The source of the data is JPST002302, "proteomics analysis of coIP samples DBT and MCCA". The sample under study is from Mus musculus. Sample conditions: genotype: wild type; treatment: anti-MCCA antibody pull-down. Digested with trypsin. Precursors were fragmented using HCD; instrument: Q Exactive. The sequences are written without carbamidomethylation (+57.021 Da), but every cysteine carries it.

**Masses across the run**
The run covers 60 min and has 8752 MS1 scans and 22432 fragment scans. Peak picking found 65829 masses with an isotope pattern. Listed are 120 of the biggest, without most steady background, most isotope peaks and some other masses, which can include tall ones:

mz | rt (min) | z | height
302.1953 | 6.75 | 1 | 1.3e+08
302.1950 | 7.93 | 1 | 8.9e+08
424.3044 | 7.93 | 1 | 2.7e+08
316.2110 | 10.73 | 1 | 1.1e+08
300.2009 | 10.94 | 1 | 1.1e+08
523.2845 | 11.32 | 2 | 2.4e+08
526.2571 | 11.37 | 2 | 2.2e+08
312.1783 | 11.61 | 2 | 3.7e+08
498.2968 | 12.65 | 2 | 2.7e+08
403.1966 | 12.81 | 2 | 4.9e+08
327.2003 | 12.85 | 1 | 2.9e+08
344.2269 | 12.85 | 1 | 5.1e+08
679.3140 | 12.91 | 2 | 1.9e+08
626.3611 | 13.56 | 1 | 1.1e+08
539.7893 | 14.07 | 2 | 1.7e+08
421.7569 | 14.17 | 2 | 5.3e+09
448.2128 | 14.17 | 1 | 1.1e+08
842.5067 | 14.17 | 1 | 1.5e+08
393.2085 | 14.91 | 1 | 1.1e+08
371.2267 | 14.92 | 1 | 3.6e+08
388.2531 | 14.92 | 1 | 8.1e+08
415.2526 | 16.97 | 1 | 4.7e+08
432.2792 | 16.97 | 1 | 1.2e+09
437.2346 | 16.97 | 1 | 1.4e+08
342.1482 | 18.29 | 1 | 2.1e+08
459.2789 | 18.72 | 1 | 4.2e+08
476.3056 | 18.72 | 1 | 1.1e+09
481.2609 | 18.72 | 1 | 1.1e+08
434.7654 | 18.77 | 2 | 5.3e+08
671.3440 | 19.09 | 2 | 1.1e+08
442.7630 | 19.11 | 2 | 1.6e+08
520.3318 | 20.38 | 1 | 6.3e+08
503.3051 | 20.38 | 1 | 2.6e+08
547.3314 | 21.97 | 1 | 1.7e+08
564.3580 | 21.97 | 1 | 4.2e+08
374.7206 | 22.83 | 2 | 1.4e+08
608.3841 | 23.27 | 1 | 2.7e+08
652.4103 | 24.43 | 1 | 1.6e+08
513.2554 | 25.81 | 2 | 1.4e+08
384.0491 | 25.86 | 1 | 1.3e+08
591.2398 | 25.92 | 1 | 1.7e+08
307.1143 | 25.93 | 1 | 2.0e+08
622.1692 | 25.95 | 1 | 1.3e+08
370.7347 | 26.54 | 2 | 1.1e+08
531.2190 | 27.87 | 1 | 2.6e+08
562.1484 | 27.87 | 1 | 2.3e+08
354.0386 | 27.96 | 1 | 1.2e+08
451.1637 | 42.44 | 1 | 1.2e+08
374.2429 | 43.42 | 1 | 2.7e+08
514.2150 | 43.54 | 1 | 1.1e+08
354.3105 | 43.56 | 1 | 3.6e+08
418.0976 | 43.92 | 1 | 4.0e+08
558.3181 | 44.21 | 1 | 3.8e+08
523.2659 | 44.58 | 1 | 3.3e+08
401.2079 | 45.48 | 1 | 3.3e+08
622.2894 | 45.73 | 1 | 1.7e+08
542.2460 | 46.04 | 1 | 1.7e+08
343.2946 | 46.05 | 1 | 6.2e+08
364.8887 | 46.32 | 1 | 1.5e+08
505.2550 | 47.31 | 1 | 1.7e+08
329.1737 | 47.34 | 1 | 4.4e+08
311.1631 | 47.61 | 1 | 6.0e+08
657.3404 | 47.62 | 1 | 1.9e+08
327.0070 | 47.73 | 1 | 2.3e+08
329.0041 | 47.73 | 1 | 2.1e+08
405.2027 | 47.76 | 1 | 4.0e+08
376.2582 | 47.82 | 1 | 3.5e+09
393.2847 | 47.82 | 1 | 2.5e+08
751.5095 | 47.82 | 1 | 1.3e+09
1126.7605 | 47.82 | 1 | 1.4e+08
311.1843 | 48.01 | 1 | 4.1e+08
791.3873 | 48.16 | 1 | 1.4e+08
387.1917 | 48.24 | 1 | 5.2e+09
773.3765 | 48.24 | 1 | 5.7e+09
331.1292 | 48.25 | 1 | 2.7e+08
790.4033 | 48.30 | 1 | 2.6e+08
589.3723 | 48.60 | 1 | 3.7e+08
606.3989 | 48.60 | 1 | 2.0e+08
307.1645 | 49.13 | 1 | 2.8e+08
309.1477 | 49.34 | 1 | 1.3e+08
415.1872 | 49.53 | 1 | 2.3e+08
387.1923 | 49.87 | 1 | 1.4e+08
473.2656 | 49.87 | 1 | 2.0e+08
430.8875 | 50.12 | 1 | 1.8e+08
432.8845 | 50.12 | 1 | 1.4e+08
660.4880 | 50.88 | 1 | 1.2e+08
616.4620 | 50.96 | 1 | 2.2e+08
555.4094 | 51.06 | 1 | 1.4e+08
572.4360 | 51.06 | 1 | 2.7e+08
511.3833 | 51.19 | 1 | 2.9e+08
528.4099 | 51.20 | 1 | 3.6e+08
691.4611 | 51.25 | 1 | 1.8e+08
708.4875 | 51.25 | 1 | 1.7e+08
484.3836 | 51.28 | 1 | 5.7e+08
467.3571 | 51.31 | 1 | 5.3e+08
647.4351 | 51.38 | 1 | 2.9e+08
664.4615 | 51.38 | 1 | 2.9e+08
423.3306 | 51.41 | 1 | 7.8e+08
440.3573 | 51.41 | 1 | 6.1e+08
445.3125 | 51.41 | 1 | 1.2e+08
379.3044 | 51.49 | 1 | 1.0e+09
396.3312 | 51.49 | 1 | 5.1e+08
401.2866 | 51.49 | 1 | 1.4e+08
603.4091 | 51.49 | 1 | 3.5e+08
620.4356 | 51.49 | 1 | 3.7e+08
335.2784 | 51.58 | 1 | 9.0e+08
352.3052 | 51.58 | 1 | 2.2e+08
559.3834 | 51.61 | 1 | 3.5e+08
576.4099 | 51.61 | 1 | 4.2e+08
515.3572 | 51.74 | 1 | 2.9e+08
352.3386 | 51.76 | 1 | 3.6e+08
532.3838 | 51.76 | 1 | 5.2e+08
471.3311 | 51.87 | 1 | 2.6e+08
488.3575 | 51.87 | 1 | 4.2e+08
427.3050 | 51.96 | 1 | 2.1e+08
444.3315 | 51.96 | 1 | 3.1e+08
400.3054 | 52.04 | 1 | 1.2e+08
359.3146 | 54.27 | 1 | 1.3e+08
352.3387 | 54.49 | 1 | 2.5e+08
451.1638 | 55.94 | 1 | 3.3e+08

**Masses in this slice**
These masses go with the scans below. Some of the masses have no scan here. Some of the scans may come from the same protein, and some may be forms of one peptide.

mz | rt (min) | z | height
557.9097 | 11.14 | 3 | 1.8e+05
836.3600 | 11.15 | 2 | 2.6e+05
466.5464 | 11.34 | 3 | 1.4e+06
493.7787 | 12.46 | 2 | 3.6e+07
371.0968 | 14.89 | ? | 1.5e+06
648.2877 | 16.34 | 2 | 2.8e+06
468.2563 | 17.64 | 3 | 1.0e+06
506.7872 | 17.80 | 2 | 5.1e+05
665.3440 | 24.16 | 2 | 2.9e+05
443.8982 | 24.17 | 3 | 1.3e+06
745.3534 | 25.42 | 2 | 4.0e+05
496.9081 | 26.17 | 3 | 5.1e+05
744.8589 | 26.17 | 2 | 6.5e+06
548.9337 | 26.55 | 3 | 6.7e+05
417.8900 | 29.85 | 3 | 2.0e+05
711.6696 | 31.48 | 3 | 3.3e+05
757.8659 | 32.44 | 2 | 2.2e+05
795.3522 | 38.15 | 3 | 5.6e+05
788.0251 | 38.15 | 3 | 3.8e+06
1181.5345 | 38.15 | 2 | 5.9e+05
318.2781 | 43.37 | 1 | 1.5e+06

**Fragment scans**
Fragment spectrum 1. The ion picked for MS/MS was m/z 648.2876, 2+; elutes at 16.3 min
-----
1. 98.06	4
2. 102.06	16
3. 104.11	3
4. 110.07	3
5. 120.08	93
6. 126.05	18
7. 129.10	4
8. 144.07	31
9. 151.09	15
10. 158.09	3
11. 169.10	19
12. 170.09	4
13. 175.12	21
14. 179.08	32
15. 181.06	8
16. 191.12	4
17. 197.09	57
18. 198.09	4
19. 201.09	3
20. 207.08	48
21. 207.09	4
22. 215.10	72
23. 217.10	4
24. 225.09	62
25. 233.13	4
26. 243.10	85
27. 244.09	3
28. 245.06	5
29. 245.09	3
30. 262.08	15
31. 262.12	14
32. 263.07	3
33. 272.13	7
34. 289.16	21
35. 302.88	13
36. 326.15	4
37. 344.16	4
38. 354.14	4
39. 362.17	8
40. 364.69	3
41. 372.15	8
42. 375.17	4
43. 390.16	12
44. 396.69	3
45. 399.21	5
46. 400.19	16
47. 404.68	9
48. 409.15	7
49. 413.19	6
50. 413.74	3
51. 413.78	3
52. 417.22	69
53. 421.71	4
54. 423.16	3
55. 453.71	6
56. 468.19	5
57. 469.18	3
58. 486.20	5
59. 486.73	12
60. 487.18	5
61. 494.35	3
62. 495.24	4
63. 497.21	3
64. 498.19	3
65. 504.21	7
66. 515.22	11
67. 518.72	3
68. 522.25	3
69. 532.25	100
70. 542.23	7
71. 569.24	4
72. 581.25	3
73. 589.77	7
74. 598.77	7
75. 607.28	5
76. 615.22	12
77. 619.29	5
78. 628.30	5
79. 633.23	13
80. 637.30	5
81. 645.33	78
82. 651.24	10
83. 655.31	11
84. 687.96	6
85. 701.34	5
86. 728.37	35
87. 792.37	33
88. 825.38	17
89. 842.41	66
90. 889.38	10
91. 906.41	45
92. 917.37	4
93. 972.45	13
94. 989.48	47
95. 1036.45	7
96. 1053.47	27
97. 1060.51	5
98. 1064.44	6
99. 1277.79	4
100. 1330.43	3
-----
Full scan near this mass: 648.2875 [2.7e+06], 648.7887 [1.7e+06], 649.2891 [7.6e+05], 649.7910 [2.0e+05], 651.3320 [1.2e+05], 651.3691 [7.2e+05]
Fragment assignments:
mz,ion
175.12,y1 +R
289.16,y2 +N
417.22,y3 +Q
532.25,y4 +D
645.33,y5 +I
792.37,y6 +M[Oxidation]
396.69,y6 2+
906.41,y7 +N
453.71,y7 2+
1053.47,y8 +F
243.10,b2 +[Acetyl]-EA
390.16,b3 +F
504.21,b4 +N
651.24,b5 +M[Oxidation]
158.09,y1-NH3
272.13,y2-NH3
399.21,y3-H2O
400.19,y3-NH3
515.22,y4-NH3
628.30,y5-NH3
728.37,y6-CH4SO
364.69,y6-CH4SO 2+
842.41,y7-CH4SO
889.38,y7-NH3
421.71,y7-CH4SO 2+
989.48,y8-CH4SO
1036.45,y8-NH3
518.72,y8-NH3 2+
1060.51,y9-CH4SO
225.09,b2-H2O
372.15,b3-H2O
486.20,b4-H2O
487.18,b4-NH3
633.23,b5-H2O
144.07,a1
215.10,a2
362.17,a3
244.09,DQ internal
262.08,NM[Oxidation] internal
262.12,FN internal
375.17,NM[Oxidation]I internal
409.15,FNM[Oxidation] internal
102.06,immonium E
120.08,immonium F
Possible peptides:
1) [Acetyl]-EAFNM[Oxidation]IDQNR (50%)
From: Myosin regulatory light chain 12B (Myl12b, Q3THE2) (or a close relative), if the peptide is right

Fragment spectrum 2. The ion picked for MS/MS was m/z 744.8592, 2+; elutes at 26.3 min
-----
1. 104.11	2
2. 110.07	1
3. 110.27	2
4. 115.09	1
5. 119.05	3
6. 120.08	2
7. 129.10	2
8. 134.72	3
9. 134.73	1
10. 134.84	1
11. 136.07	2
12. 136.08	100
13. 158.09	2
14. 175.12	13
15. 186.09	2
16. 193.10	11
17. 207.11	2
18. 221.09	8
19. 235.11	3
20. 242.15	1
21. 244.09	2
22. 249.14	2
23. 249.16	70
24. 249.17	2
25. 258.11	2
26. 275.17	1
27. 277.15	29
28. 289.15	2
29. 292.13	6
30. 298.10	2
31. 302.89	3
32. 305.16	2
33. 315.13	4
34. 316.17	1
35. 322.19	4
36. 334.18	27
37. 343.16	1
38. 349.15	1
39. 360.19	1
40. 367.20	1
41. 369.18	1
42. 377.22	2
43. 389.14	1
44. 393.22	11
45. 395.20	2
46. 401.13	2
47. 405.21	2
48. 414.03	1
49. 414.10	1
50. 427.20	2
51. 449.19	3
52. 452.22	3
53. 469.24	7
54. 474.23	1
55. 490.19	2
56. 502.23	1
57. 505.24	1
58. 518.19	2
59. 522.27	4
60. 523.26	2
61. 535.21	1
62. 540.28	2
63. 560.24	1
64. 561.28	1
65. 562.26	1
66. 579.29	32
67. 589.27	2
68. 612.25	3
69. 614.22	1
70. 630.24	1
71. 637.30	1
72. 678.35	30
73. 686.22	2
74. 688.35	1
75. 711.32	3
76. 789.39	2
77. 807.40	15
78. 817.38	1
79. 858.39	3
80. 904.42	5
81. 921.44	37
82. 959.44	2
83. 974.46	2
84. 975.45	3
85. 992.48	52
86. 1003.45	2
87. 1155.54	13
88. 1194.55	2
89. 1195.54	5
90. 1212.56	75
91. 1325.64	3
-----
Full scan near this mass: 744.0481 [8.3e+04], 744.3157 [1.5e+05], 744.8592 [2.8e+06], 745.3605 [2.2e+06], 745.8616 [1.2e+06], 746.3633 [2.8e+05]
Fragment assignments:
mz,ion
175.12,y1 +R
322.19,y2 +F
393.22,y3 +A
522.27,y4 +E
579.29,y5 +G
678.35,y6 +V
807.40,y7 +E
921.44,y8 +N
992.48,y9 +A
1155.54,y10 +Y
1212.56,y11 +G
1325.64,y12 +L
277.15,b2 +YL
334.18,b3 +G
158.09,y1-NH3
305.16,y2-NH3
505.24,y4-NH3
561.28,y5-H2O
562.26,y5-NH3
789.39,y7-H2O
395.20,y7-H2O 2+
904.42,y8-NH3
452.22,y8-H2O 2+
974.46,y9-H2O
975.45,y9-NH3
1194.55,y11-H2O
1195.54,y11-NH3
316.17,b3-H2O
249.16,a2
186.09,AN internal
193.10,GY-CO internal
207.11,YA-CO internal
221.09,GY internal
235.11,YA internal
244.09,NE internal
258.11,GEA internal
292.13,GYA internal
315.13,ANE internal
343.16,NEV internal
349.15,YAN internal
405.21,LGYA internal
120.08,immonium F
136.08,immonium Y
Possible peptides:
1) YLGYANEVGEAFR (99%)
From: Mitochondrial fission process protein 1 (Mtfp1, Q9CRB8)

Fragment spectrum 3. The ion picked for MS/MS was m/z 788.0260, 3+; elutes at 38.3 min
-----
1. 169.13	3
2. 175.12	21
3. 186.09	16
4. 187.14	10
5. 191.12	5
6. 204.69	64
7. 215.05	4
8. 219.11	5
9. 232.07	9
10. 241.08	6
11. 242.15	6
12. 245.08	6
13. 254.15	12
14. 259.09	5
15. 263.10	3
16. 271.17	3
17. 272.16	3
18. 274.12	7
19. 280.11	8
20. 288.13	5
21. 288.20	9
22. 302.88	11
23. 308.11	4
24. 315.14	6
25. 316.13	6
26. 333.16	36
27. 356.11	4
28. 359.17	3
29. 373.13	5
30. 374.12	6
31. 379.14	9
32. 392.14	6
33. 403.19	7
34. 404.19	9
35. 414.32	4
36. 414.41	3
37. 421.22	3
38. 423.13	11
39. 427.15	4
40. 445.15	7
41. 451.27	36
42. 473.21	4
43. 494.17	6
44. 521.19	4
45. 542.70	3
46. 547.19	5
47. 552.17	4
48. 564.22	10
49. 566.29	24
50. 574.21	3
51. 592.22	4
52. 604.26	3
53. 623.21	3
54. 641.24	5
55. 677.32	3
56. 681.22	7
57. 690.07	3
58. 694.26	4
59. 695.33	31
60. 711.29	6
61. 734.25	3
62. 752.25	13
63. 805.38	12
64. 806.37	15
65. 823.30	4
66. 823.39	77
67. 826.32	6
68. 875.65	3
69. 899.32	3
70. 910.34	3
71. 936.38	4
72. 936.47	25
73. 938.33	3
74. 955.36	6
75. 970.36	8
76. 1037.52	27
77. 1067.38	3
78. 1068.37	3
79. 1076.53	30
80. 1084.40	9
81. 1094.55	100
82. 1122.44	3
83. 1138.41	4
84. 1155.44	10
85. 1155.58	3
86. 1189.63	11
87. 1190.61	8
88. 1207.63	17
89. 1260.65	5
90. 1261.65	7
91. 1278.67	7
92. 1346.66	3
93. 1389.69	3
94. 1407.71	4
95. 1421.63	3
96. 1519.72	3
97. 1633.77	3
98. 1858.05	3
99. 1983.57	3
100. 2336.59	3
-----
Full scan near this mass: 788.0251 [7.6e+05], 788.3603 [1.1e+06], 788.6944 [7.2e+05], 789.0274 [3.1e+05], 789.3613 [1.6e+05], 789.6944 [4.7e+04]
Fragment assignments:
mz,ion
175.12,y1 +R
288.20,y2 +L
451.27,y3 +Y
566.29,y4 +D
695.33,y5 +E
823.39,y6 +Q
936.47,y7 +I
1037.52,y8 +T
1094.55,y9 +G
1207.63,y10 +I
1278.67,y11 +A
1407.71,y12 +E
186.09,b2 +NA
333.16,b3 +F
404.19,b4 +A
564.22,b5 +C
711.29,b6 +F
826.32,b7 +D
955.36,b8 +E
1084.40,b9 +E
1155.44,b10 +A
271.17,y2-NH3
677.32,y5-H2O
805.38,y6-H2O
806.37,y6-NH3
403.19,y6-H2O 2+
1076.53,y9-H2O
1189.63,y10-H2O
1190.61,y10-NH3
1260.65,y11-H2O
1389.69,y12-H2O
1519.72,y13-NH3
1633.77,y14-H2O
315.14,b3-H2O
316.13,b3-NH3
547.19,b5-NH3
694.26,b6-NH3
938.33,b8-NH3
1067.38,b9-NH3
1138.41,b10-NH3
191.12,AF-CO internal
219.11,AF internal
232.07,AC internal
241.08,EE-H2O internal
242.15,IQ internal
245.08,DE internal
254.15,IGT-H2O internal
259.09,EE internal
263.10,FD internal
272.16,IGT internal
280.11,CF-CO internal
308.11,CF internal
356.11,DEE-H2O internal
373.13,QED internal
374.12,DEE internal
379.14,FAC internal
392.14,FDE internal
423.13,CFD internal
445.15,DEEA internal
494.17,ACFD internal
521.19,FDEE internal
552.17,CFDE internal
Possible peptides:
1) NAFACFDEEAIGTIQEDYLR (99%)
From: a variant or close relative of Myosin regulatory light chain 12B (Myl12b, Q3THE2)

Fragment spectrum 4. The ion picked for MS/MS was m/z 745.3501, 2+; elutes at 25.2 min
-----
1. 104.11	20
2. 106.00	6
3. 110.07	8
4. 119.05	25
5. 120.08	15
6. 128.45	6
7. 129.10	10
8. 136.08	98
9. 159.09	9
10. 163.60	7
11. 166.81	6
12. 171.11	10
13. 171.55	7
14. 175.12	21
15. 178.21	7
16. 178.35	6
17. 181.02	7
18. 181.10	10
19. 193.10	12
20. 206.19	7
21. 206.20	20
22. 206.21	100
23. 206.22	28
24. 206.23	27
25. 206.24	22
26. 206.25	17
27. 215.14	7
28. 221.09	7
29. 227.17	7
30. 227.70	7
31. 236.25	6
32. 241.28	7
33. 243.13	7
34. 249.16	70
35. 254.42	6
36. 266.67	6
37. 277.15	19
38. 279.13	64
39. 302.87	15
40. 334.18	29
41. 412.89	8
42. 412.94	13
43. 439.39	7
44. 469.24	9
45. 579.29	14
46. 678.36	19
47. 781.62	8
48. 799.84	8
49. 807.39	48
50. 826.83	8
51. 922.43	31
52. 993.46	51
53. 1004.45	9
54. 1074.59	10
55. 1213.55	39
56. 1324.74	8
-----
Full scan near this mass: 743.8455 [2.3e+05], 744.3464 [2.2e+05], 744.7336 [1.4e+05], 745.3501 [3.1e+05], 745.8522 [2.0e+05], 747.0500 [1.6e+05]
Against scan 2, the neutral mass is about 0.98 Da heavier. Recurring here: that scan's b2, b3, y1, y5, y6 and y7. Shifted by that mass: that scan's y8 to 922.43, y9 to 993.46, y11 to 1213.55.
Fragment assignments:
mz,ion
175.12,y1 +R
579.29,y5
678.36,y6 +V
807.39,y7 +E
922.43,y8 +N[Deamidated]
993.46,y9 +A
1213.55,y11 +GY
277.15,b2 +YL
334.18,b3 +G
249.16,a2
171.11,LG internal
193.10,GY-CO internal
221.09,GY internal
120.08,immonium F
136.08,immonium Y
Possible peptides:
1) YLGYAN[Deamidated]EVGEAFR (99%)
From: Mitochondrial fission process protein 1 (Mtfp1, Q9CRB8)

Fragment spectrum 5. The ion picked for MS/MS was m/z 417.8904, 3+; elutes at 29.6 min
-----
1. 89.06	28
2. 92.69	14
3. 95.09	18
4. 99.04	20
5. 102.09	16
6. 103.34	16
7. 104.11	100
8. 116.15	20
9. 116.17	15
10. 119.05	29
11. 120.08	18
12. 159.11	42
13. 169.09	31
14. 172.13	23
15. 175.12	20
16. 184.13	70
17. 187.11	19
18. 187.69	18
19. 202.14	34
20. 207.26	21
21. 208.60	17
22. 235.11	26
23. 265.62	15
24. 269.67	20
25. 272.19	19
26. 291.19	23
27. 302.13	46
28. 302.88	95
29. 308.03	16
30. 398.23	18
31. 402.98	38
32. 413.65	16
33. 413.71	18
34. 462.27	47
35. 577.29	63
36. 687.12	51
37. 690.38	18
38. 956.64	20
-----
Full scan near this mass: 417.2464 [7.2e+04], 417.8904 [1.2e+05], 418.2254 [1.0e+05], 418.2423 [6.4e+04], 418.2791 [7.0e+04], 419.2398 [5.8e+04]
Fragment assignments:
mz,ion
175.12,y1 +R
462.27,y4 +SSL
577.29,y5 +D
690.38,y6 +L
187.11,b2 +SV
302.13,b3 +D
159.11,a2
120.08,immonium F
Possible peptides:
1) SVDFLLDSSLR (99%)
From: Mitochondrial fission process protein 1 (Mtfp1, Q9CRB8)

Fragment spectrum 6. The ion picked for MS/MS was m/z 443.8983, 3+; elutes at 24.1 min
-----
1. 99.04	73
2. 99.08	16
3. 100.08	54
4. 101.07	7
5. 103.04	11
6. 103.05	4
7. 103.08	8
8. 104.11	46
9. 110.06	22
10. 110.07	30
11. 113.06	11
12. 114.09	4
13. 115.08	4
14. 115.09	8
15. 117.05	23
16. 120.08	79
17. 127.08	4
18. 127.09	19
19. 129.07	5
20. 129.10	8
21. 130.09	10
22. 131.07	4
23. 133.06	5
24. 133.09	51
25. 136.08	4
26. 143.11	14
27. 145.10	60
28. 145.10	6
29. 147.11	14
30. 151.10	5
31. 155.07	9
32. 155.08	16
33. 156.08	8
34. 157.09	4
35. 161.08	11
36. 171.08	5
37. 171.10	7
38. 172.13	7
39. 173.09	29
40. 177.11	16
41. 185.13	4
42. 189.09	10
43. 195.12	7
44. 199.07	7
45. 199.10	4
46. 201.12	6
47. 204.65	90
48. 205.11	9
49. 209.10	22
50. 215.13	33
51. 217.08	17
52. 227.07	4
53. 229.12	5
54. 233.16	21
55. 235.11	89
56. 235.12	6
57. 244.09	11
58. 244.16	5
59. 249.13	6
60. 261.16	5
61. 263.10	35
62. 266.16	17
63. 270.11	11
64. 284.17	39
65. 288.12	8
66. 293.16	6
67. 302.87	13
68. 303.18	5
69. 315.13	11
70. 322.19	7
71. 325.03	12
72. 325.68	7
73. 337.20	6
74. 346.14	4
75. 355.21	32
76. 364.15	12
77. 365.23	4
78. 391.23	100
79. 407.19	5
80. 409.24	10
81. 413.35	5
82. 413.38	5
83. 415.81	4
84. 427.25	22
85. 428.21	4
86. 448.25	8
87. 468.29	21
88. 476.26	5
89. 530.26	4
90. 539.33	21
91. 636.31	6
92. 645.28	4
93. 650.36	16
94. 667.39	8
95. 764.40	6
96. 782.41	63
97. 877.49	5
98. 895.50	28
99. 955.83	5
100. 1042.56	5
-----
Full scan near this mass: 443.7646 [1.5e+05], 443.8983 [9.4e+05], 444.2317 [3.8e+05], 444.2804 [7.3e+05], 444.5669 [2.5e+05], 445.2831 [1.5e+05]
Fragment assignments:
mz,ion
147.11,y1 +K
284.17,y2 +H
355.21,y3 +A
468.29,y4 +L
539.33,y5 +A
667.39,y6 +Q
782.41,y7 +D
895.50,y8 +I
448.25,y8 2+
1042.56,y9 +F
173.09,b2 +AT
288.12,b3 +D
129.10,y1-H2O
130.09,y1-NH3
266.16,y2-H2O
337.20,y3-H2O
650.36,y6-NH3
325.68,y6-NH3 2+
764.40,y7-H2O
877.49,y8-H2O
155.08,b2-H2O
270.11,b3-H2O
530.26,b5-H2O
645.28,b6-H2O
145.10,a2
315.13,DQA internal
322.19,LAH internal
346.14,TDF-H2O internal
364.15,TDF internal
428.21,IDQA internal
101.07,immonium Q
110.07,immonium H
120.08,immonium F
Possible peptides:
1) ATDFIDQALAHK (99%)
From: Dual specificity protein phosphatase 3 (Dusp3, Q9D7X3)

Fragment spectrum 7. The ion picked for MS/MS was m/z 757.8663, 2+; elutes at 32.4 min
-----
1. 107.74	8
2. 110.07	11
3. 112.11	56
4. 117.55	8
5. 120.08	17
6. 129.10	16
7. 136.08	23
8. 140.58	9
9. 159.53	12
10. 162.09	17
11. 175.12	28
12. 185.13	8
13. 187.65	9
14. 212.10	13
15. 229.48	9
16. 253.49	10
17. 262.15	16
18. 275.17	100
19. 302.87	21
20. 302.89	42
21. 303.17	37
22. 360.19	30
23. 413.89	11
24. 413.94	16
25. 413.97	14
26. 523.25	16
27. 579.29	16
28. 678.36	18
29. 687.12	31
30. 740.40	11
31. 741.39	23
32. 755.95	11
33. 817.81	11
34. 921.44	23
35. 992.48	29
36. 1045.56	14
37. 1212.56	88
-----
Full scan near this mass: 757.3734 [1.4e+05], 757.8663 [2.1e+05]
Compared with scan 2, this peptide measures about 26.01 Da heavier. The peaks in common include that scan's y1, y5, y6, y8, y9 and y11. Shifted by that mass: that scan's b2 to 303.17, b3 to 360.19.
Fragment assignments:
mz,ion
175.12,y1 +R
579.29,y5
678.36,y6 +V
921.44,y8 +NE
992.48,y9 +A
1212.56,y11 +GY
303.17,b2 +[Delta:H(2)C(2)]-YL
360.19,b3 +G
523.25,b4 +Y
162.09,a1
275.17,a2
120.08,immonium F
136.08,immonium Y
Possible peptides:
1) [Delta:H(2)C(2)]-YLGYANEVGEAFR (80%)
From: Mitochondrial fission process protein 1 (Mtfp1, Q9CRB8), if the peptide is right

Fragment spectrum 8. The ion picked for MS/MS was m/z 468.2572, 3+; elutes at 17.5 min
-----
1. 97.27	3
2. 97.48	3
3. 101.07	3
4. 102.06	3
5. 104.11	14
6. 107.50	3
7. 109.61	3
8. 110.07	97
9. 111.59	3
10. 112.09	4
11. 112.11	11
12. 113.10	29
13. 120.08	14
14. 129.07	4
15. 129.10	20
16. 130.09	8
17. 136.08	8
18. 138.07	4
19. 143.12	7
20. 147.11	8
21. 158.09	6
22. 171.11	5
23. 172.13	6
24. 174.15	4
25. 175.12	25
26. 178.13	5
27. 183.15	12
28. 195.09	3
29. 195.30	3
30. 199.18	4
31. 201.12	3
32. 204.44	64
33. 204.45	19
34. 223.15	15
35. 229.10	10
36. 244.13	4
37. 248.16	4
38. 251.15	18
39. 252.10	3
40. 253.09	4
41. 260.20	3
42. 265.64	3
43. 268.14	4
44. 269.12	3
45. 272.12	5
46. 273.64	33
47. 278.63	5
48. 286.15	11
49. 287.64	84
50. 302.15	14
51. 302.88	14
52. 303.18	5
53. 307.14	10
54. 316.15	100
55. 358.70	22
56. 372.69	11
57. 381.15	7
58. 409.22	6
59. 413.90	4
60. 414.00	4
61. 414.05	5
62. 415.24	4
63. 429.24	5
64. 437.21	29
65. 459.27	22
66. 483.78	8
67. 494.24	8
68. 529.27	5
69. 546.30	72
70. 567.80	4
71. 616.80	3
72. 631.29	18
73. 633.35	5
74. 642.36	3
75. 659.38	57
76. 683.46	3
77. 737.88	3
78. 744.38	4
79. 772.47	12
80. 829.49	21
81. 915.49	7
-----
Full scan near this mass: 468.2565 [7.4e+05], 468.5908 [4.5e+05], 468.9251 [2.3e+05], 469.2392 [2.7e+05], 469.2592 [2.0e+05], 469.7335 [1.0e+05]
Fragment assignments:
mz,ion
175.12,y1 +R
303.18,y2 +Q
459.27,y4 +GV
546.30,y5 +S
659.38,y6 +L
772.47,y7 +L
829.49,y8 +G
483.78,y9 2+ +H
633.35,y12 2+ +LAD
251.15,b2 +HL
437.21,b4 +AD
287.64,b5 2+ +H
631.29,b6 +G
316.15,b6 2+
744.38,b7 +L
372.69,b7 2+
429.24,b8 2+ +L
158.09,y1-NH3
286.15,y2-NH3
529.27,y5-NH3
642.36,y6-NH3
567.80,y11-H2O 2+
278.63,b5-H2O 2+
307.14,b6-H2O 2+
223.15,a2
409.22,a4
143.12,GL-CO internal
171.11,GL internal
195.09,HG internal
201.12,LS internal
244.13,SGV internal
253.09,DH internal
381.15,ADHG internal
101.07,immonium Q
110.07,immonium H
112.09,immonium R-NH3
Possible peptides:
1) HLADHGLLSGVQR (99%)
From: Small ribosomal subunit protein uS14m (Mrps14, Q9CR88)

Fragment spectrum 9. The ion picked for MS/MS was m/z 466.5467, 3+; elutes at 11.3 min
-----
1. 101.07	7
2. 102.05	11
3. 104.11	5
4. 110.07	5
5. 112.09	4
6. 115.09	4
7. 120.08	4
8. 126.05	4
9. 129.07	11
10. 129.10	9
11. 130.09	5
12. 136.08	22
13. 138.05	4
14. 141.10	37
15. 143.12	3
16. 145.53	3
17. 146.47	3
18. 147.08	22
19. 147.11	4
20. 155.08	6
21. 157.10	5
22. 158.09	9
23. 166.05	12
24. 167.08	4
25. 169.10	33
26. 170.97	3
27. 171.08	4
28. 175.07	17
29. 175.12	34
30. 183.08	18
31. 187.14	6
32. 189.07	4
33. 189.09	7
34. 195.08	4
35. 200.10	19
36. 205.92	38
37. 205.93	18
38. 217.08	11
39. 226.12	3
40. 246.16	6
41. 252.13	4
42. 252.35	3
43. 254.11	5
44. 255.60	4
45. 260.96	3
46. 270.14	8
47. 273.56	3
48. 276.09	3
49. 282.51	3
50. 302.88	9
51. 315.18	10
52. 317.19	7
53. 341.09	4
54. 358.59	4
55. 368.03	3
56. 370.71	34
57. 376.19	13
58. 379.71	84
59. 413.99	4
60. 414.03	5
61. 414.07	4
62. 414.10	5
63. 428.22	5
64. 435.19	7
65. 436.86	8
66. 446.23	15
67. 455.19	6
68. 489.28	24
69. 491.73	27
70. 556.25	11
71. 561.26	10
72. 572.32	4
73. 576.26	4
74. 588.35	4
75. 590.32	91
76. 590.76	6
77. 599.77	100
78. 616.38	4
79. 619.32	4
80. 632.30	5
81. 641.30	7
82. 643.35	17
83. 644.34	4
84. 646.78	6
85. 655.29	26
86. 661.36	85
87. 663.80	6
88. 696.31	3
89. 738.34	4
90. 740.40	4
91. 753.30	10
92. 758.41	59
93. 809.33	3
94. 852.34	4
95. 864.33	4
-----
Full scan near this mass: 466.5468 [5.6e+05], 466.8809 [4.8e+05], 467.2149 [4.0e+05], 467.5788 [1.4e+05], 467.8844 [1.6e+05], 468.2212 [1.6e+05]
Fragment assignments: no assignments
Possible peptides: no peptide assigned

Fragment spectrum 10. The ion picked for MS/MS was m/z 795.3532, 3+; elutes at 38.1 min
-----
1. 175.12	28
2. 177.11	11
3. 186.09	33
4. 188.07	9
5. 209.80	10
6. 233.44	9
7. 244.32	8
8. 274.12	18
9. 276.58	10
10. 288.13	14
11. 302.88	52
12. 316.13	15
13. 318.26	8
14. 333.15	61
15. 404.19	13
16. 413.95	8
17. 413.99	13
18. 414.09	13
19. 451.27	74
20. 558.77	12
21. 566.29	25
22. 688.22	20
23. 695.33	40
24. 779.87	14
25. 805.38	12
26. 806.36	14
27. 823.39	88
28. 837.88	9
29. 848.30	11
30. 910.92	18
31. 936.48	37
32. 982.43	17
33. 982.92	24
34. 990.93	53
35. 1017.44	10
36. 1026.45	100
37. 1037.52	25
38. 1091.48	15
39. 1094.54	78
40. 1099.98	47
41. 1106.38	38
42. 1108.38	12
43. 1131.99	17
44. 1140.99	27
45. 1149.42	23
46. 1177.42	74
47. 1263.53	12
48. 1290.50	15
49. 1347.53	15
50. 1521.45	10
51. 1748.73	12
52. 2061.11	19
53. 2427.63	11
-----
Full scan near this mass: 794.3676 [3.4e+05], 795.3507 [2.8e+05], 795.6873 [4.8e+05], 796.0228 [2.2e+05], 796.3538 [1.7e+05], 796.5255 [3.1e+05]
Against scan 3, this peptide measures about 21.98 Da heavier. Recurring here: that scan's y1, y3, y4, y5, y6, y7, y8 and y9. Moved by the same mass: scan 3's b9 to 1106.38, b10 to 1177.42.
Fragment assignments:
mz,ion
175.12,y1 +R
451.27,y3 +YL
566.29,y4 +D
695.33,y5 +E
823.39,y6 +Q
936.48,y7 +I
1037.52,y8 +T
1094.54,y9 +G
779.87,y13 2+
910.92,y15 2+ +FD
990.93,y16 2+ +C
1026.45,y17 2+ +A
1099.98,y18 2+ +F
186.09,b2 +NA
333.15,b3 +F
404.19,b4 +A
1106.38,b9
1177.42,b10 +A
1290.50,b11 +I
1347.53,b12 +G
805.38,y6-H2O
806.36,y6-NH3
982.43,y16-NH3 2+
1017.44,y17-H2O 2+
1091.48,y18-NH3 2+
316.13,b3-NH3
1149.42,a10
982.92,y16-NH3 2+ M+1
Possible peptides:
1) NAFACFDEEAIGTIQEDYLR + a sodium ion in place of a proton (+21.982 Da) (site open) (90%)
From: a variant or close relative of Myosin regulatory light chain 12B (Myl12b, Q3THE2)

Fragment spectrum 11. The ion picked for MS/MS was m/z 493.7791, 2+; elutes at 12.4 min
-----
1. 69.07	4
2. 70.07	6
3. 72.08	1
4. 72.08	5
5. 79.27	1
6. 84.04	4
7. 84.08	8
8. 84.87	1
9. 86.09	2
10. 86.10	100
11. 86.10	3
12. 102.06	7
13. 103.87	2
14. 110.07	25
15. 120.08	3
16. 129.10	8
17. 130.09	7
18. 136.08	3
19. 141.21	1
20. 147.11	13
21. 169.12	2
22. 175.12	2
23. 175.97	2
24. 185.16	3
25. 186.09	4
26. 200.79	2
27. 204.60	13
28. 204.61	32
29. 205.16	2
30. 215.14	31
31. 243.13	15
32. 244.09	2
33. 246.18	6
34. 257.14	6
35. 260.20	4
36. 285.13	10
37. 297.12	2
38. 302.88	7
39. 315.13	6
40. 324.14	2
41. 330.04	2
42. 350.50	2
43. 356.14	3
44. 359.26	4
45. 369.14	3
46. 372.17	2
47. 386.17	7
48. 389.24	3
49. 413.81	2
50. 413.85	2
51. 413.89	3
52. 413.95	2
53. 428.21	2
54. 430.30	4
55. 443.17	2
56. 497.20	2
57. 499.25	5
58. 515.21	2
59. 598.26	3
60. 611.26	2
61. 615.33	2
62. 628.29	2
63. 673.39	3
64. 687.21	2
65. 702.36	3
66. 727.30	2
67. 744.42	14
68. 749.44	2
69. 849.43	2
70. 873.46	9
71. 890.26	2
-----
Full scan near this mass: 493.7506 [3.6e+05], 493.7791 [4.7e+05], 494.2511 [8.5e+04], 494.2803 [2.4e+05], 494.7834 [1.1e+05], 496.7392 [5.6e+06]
Fragment assignments:
mz,ion
147.11,y1 +K
246.18,y2 +V
359.26,y3 +L
430.30,y4 +A
673.39,y6 +NE
744.42,y7 +A
873.46,y8 +E
243.13,b2 +IE
428.21,b4 +AN
628.29,b6 +EA
129.10,y1-H2O
130.09,y1-NH3
611.26,b6-NH3
215.14,a2
186.09,AN internal
244.09,NE internal
297.12,EAN-H2O internal
315.13,EAN internal
386.17,ANEA internal
72.08,immonium V
84.04,immonium E-H2O
84.08,immonium K-NH3
86.10,immonium L/I
102.06,immonium E
Possible peptides:
1) IEANEALVK (99%)
From: ATP synthase F(1) complex subunit delta, mitochondrial (Atp5f1d, Q9D3D9)

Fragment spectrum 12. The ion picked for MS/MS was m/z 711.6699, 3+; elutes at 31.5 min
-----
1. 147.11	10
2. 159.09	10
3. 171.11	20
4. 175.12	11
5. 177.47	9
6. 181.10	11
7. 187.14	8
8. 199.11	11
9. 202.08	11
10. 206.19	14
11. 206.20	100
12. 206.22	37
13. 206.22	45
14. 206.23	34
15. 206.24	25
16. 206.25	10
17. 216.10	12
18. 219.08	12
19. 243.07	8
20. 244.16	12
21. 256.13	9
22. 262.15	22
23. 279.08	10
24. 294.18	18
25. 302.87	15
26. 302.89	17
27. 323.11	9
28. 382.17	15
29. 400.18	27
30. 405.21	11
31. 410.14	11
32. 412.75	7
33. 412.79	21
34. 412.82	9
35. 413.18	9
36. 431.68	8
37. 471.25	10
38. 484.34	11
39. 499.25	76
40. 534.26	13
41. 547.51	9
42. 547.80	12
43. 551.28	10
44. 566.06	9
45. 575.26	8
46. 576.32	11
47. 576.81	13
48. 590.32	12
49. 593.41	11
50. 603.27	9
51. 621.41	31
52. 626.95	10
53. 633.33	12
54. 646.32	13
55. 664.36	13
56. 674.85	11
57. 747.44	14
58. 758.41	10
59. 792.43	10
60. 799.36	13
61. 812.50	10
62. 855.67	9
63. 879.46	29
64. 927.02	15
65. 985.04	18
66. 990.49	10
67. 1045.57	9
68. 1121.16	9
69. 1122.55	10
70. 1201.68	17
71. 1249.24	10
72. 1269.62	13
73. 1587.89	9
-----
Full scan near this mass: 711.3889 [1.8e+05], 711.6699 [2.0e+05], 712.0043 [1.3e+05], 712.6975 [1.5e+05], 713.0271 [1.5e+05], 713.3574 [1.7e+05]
Fragment assignments:
mz,ion
147.11,y1 +K
294.18,y2 +F
551.28,y4 +QE
664.36,y5 +I
792.43,y6 +Q
879.46,y7 +S
1122.55,y9 +DQ
1269.62,y10 +F
199.11,b2 +[Delta:H(2)C(2)]-AT
400.18,b4 +SN
499.25,b5 +V
646.32,b6 +F
405.21,y3-H2O
534.26,y4-NH3
990.49,y8-NH3
181.10,b2-H2O
382.17,b4-H2O
171.11,a2
471.25,a5
410.14,M[Oxidation]FD internal
Possible peptides:
1) [Delta:H(2)C(2)]-ATSNVFAM[Oxidation]FDQSQIQEFK (90%)
From: Myosin regulatory light chain 12B (Myl12b, Q3THE2) (or a close relative)

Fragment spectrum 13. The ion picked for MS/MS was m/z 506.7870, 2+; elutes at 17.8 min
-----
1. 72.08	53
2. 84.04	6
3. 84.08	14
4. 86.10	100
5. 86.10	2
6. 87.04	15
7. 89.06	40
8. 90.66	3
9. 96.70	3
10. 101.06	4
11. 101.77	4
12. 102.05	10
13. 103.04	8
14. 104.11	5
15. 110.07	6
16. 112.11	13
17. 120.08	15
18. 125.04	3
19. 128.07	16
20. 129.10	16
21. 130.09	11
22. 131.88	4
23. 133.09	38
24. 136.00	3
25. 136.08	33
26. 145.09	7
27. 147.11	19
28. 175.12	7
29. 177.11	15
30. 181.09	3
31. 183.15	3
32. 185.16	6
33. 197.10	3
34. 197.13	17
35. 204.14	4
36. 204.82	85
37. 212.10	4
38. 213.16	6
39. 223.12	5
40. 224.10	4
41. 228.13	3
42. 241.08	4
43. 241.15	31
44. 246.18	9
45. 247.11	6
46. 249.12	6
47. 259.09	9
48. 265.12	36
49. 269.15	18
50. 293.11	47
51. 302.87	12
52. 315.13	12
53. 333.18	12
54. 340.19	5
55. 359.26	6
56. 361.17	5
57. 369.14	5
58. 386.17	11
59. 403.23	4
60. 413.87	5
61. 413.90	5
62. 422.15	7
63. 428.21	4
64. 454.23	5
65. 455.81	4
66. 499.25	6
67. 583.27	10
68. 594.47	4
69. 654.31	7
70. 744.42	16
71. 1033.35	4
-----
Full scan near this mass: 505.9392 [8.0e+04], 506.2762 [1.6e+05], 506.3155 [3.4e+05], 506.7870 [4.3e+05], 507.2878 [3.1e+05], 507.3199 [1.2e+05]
Against scan 11, this peptide measures about 26.02 Da heavier. The peaks in common include scan 11's y1, y2, y3 and y7. Moved by the same mass: that scan's b2 to 269.15, b4 to 454.23, b6 to 654.31.
Fragment assignments:
mz,ion
147.11,y1 +K
246.18,y2 +V
359.26,y3 +L
744.42,y7
269.15,b2 +[Delta:H(2)C(2)]-IE
340.19,b3 +A
454.23,b4 +N
583.27,b5 +E
654.31,b6 +A
129.10,y1-H2O
130.09,y1-NH3
112.11,a1
241.15,a2
315.13,EAN internal
386.17,ANEA internal
428.21,NEAL internal
72.08,immonium V
84.04,immonium E-H2O
84.08,immonium K-NH3
86.10,immonium L/I
102.05,immonium E
Possible peptides:
1) [Delta:H(2)C(2)]-IEANEALVK (75%)
From: ATP synthase F(1) complex subunit delta, mitochondrial (Atp5f1d, Q9D3D9), if the peptide is right

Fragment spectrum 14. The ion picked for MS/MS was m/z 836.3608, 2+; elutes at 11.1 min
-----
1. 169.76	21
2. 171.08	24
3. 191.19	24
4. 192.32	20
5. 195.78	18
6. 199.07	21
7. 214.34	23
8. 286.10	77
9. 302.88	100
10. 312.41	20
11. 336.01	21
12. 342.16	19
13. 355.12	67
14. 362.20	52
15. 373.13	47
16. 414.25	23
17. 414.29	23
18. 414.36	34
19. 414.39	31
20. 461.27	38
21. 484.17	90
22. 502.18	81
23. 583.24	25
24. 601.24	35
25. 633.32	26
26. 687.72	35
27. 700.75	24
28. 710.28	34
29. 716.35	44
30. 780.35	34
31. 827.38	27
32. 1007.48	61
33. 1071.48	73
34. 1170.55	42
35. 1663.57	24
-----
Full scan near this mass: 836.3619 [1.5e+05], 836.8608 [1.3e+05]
Fragment assignments:
mz,ion
362.20,y3 +SQK
461.27,y4 +V
633.32,y6 +GD
780.35,y7 +M[Oxidation]
1071.48,y9 +YQ
1170.55,y10 +V
171.08,b2 +[Delta:H(2)C(2)]-SG
286.10,b3 +D
373.13,b4 +S
502.18,b5 +E
601.24,b6 +V
716.35,y7-CH4SO
1007.48,y9-CH4SO
355.12,b4-H2O
484.17,b5-H2O
Possible peptides:
1) [Delta:H(2)C(2)]-SGDSEVYQM[Oxidation]GDVSQK (90%)
From: Single-stranded DNA-binding protein, mitochondrial (Ssbp1, Q9CYR0)

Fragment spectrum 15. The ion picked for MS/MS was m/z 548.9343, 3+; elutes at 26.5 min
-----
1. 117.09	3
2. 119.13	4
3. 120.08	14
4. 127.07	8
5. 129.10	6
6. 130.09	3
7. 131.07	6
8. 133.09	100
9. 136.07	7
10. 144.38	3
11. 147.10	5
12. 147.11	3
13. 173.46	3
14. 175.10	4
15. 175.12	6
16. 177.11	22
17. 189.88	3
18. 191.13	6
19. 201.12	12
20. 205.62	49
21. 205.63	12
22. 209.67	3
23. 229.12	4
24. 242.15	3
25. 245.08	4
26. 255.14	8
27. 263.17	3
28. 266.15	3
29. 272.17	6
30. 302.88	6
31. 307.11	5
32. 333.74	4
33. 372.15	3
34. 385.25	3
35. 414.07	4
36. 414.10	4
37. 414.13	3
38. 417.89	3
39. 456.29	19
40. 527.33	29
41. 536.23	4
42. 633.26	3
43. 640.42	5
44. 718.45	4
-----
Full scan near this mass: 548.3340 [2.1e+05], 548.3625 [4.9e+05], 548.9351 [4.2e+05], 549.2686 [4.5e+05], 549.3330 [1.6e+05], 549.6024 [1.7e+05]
Fragment assignments:
mz,ion
175.12,y1 +R
272.17,y2 +P
385.25,y3 +L
456.29,y4 +A
527.33,y5 +A
640.42,y6 +I
229.12,b2 +DL
633.26,b5 +QEM[Oxidation]
255.14,y2-NH3
201.12,a2
Possible peptides:
1) DLQEM[Oxidation]AGDEIAALPR (99%)
From: Small ribosomal subunit protein uS14m (Mrps14, Q9CR88)

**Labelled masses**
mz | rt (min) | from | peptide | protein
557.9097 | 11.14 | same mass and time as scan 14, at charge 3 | [Delta:H(2)C(2)]-SGDSEVYQM[Oxidation]GDVSQK | Ssbp1
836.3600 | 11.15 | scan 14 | [Delta:H(2)C(2)]-SGDSEVYQM[Oxidation]GDVSQK | Ssbp1
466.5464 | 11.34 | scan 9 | unknown | -
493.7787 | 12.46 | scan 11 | IEANEALVK | Atp5f1d
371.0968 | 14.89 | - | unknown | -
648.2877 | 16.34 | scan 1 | [Acetyl]-EAFNM[Oxidation]IDQNR (only a guess) | Myl12b (or a close relative), if the peptide is right
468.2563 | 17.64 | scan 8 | HLADHGLLSGVQR | Mrps14
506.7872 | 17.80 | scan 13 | [Delta:H(2)C(2)]-IEANEALVK (uncertain) | Atp5f1d, if the peptide is right
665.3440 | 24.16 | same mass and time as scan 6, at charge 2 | ATDFIDQALAHK | Dusp3
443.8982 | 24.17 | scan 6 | ATDFIDQALAHK | Dusp3
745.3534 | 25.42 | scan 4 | YLGYAN[Deamidated]EVGEAFR | Mtfp1
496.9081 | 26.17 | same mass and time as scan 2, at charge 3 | YLGYANEVGEAFR | Mtfp1
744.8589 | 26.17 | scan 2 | YLGYANEVGEAFR | Mtfp1
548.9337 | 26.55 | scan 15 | DLQEM[Oxidation]AGDEIAALPR | Mrps14
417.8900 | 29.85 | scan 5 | SVDFLLDSSLR | Mtfp1
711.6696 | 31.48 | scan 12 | [Delta:H(2)C(2)]-ATSNVFAM[Oxidation]FDQSQIQEFK | Myl12b (or a close relative)
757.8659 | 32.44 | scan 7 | [Delta:H(2)C(2)]-YLGYANEVGEAFR (uncertain) | Mtfp1, if the peptide is right
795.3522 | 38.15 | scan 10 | NAFACFDEEAIGTIQEDYLR with a sodium ion in place of a proton (+21.982 Da); the site is not settled | a variant or close relative of Myl12b
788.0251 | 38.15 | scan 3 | NAFACFDEEAIGTIQEDYLR | a variant or close relative of Myl12b
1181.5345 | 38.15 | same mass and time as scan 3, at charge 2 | NAFACFDEEAIGTIQEDYLR | a variant or close relative of Myl12b
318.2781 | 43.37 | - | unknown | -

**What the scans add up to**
- Scans 2, 4 and 5: 2 peptides of Mitochondrial fission process protein 1 (Mtfp1, Q9CRB8). These scans cover residues 21-33 and 144-154 of its 166 residues. Scan 7 may belong here too.
- Scans 3, 10 and 12: 2 peptides of Myosin regulatory light chain 12B (Myl12b, Q3THE2) or of its close relatives. Scan 1 may belong here too.
- Scans 8 and 15: 2 peptides of Small ribosomal subunit protein uS14m (Mrps14, Q9CR88). These scans cover residues 66-80 and 113-125 of its 128 residues.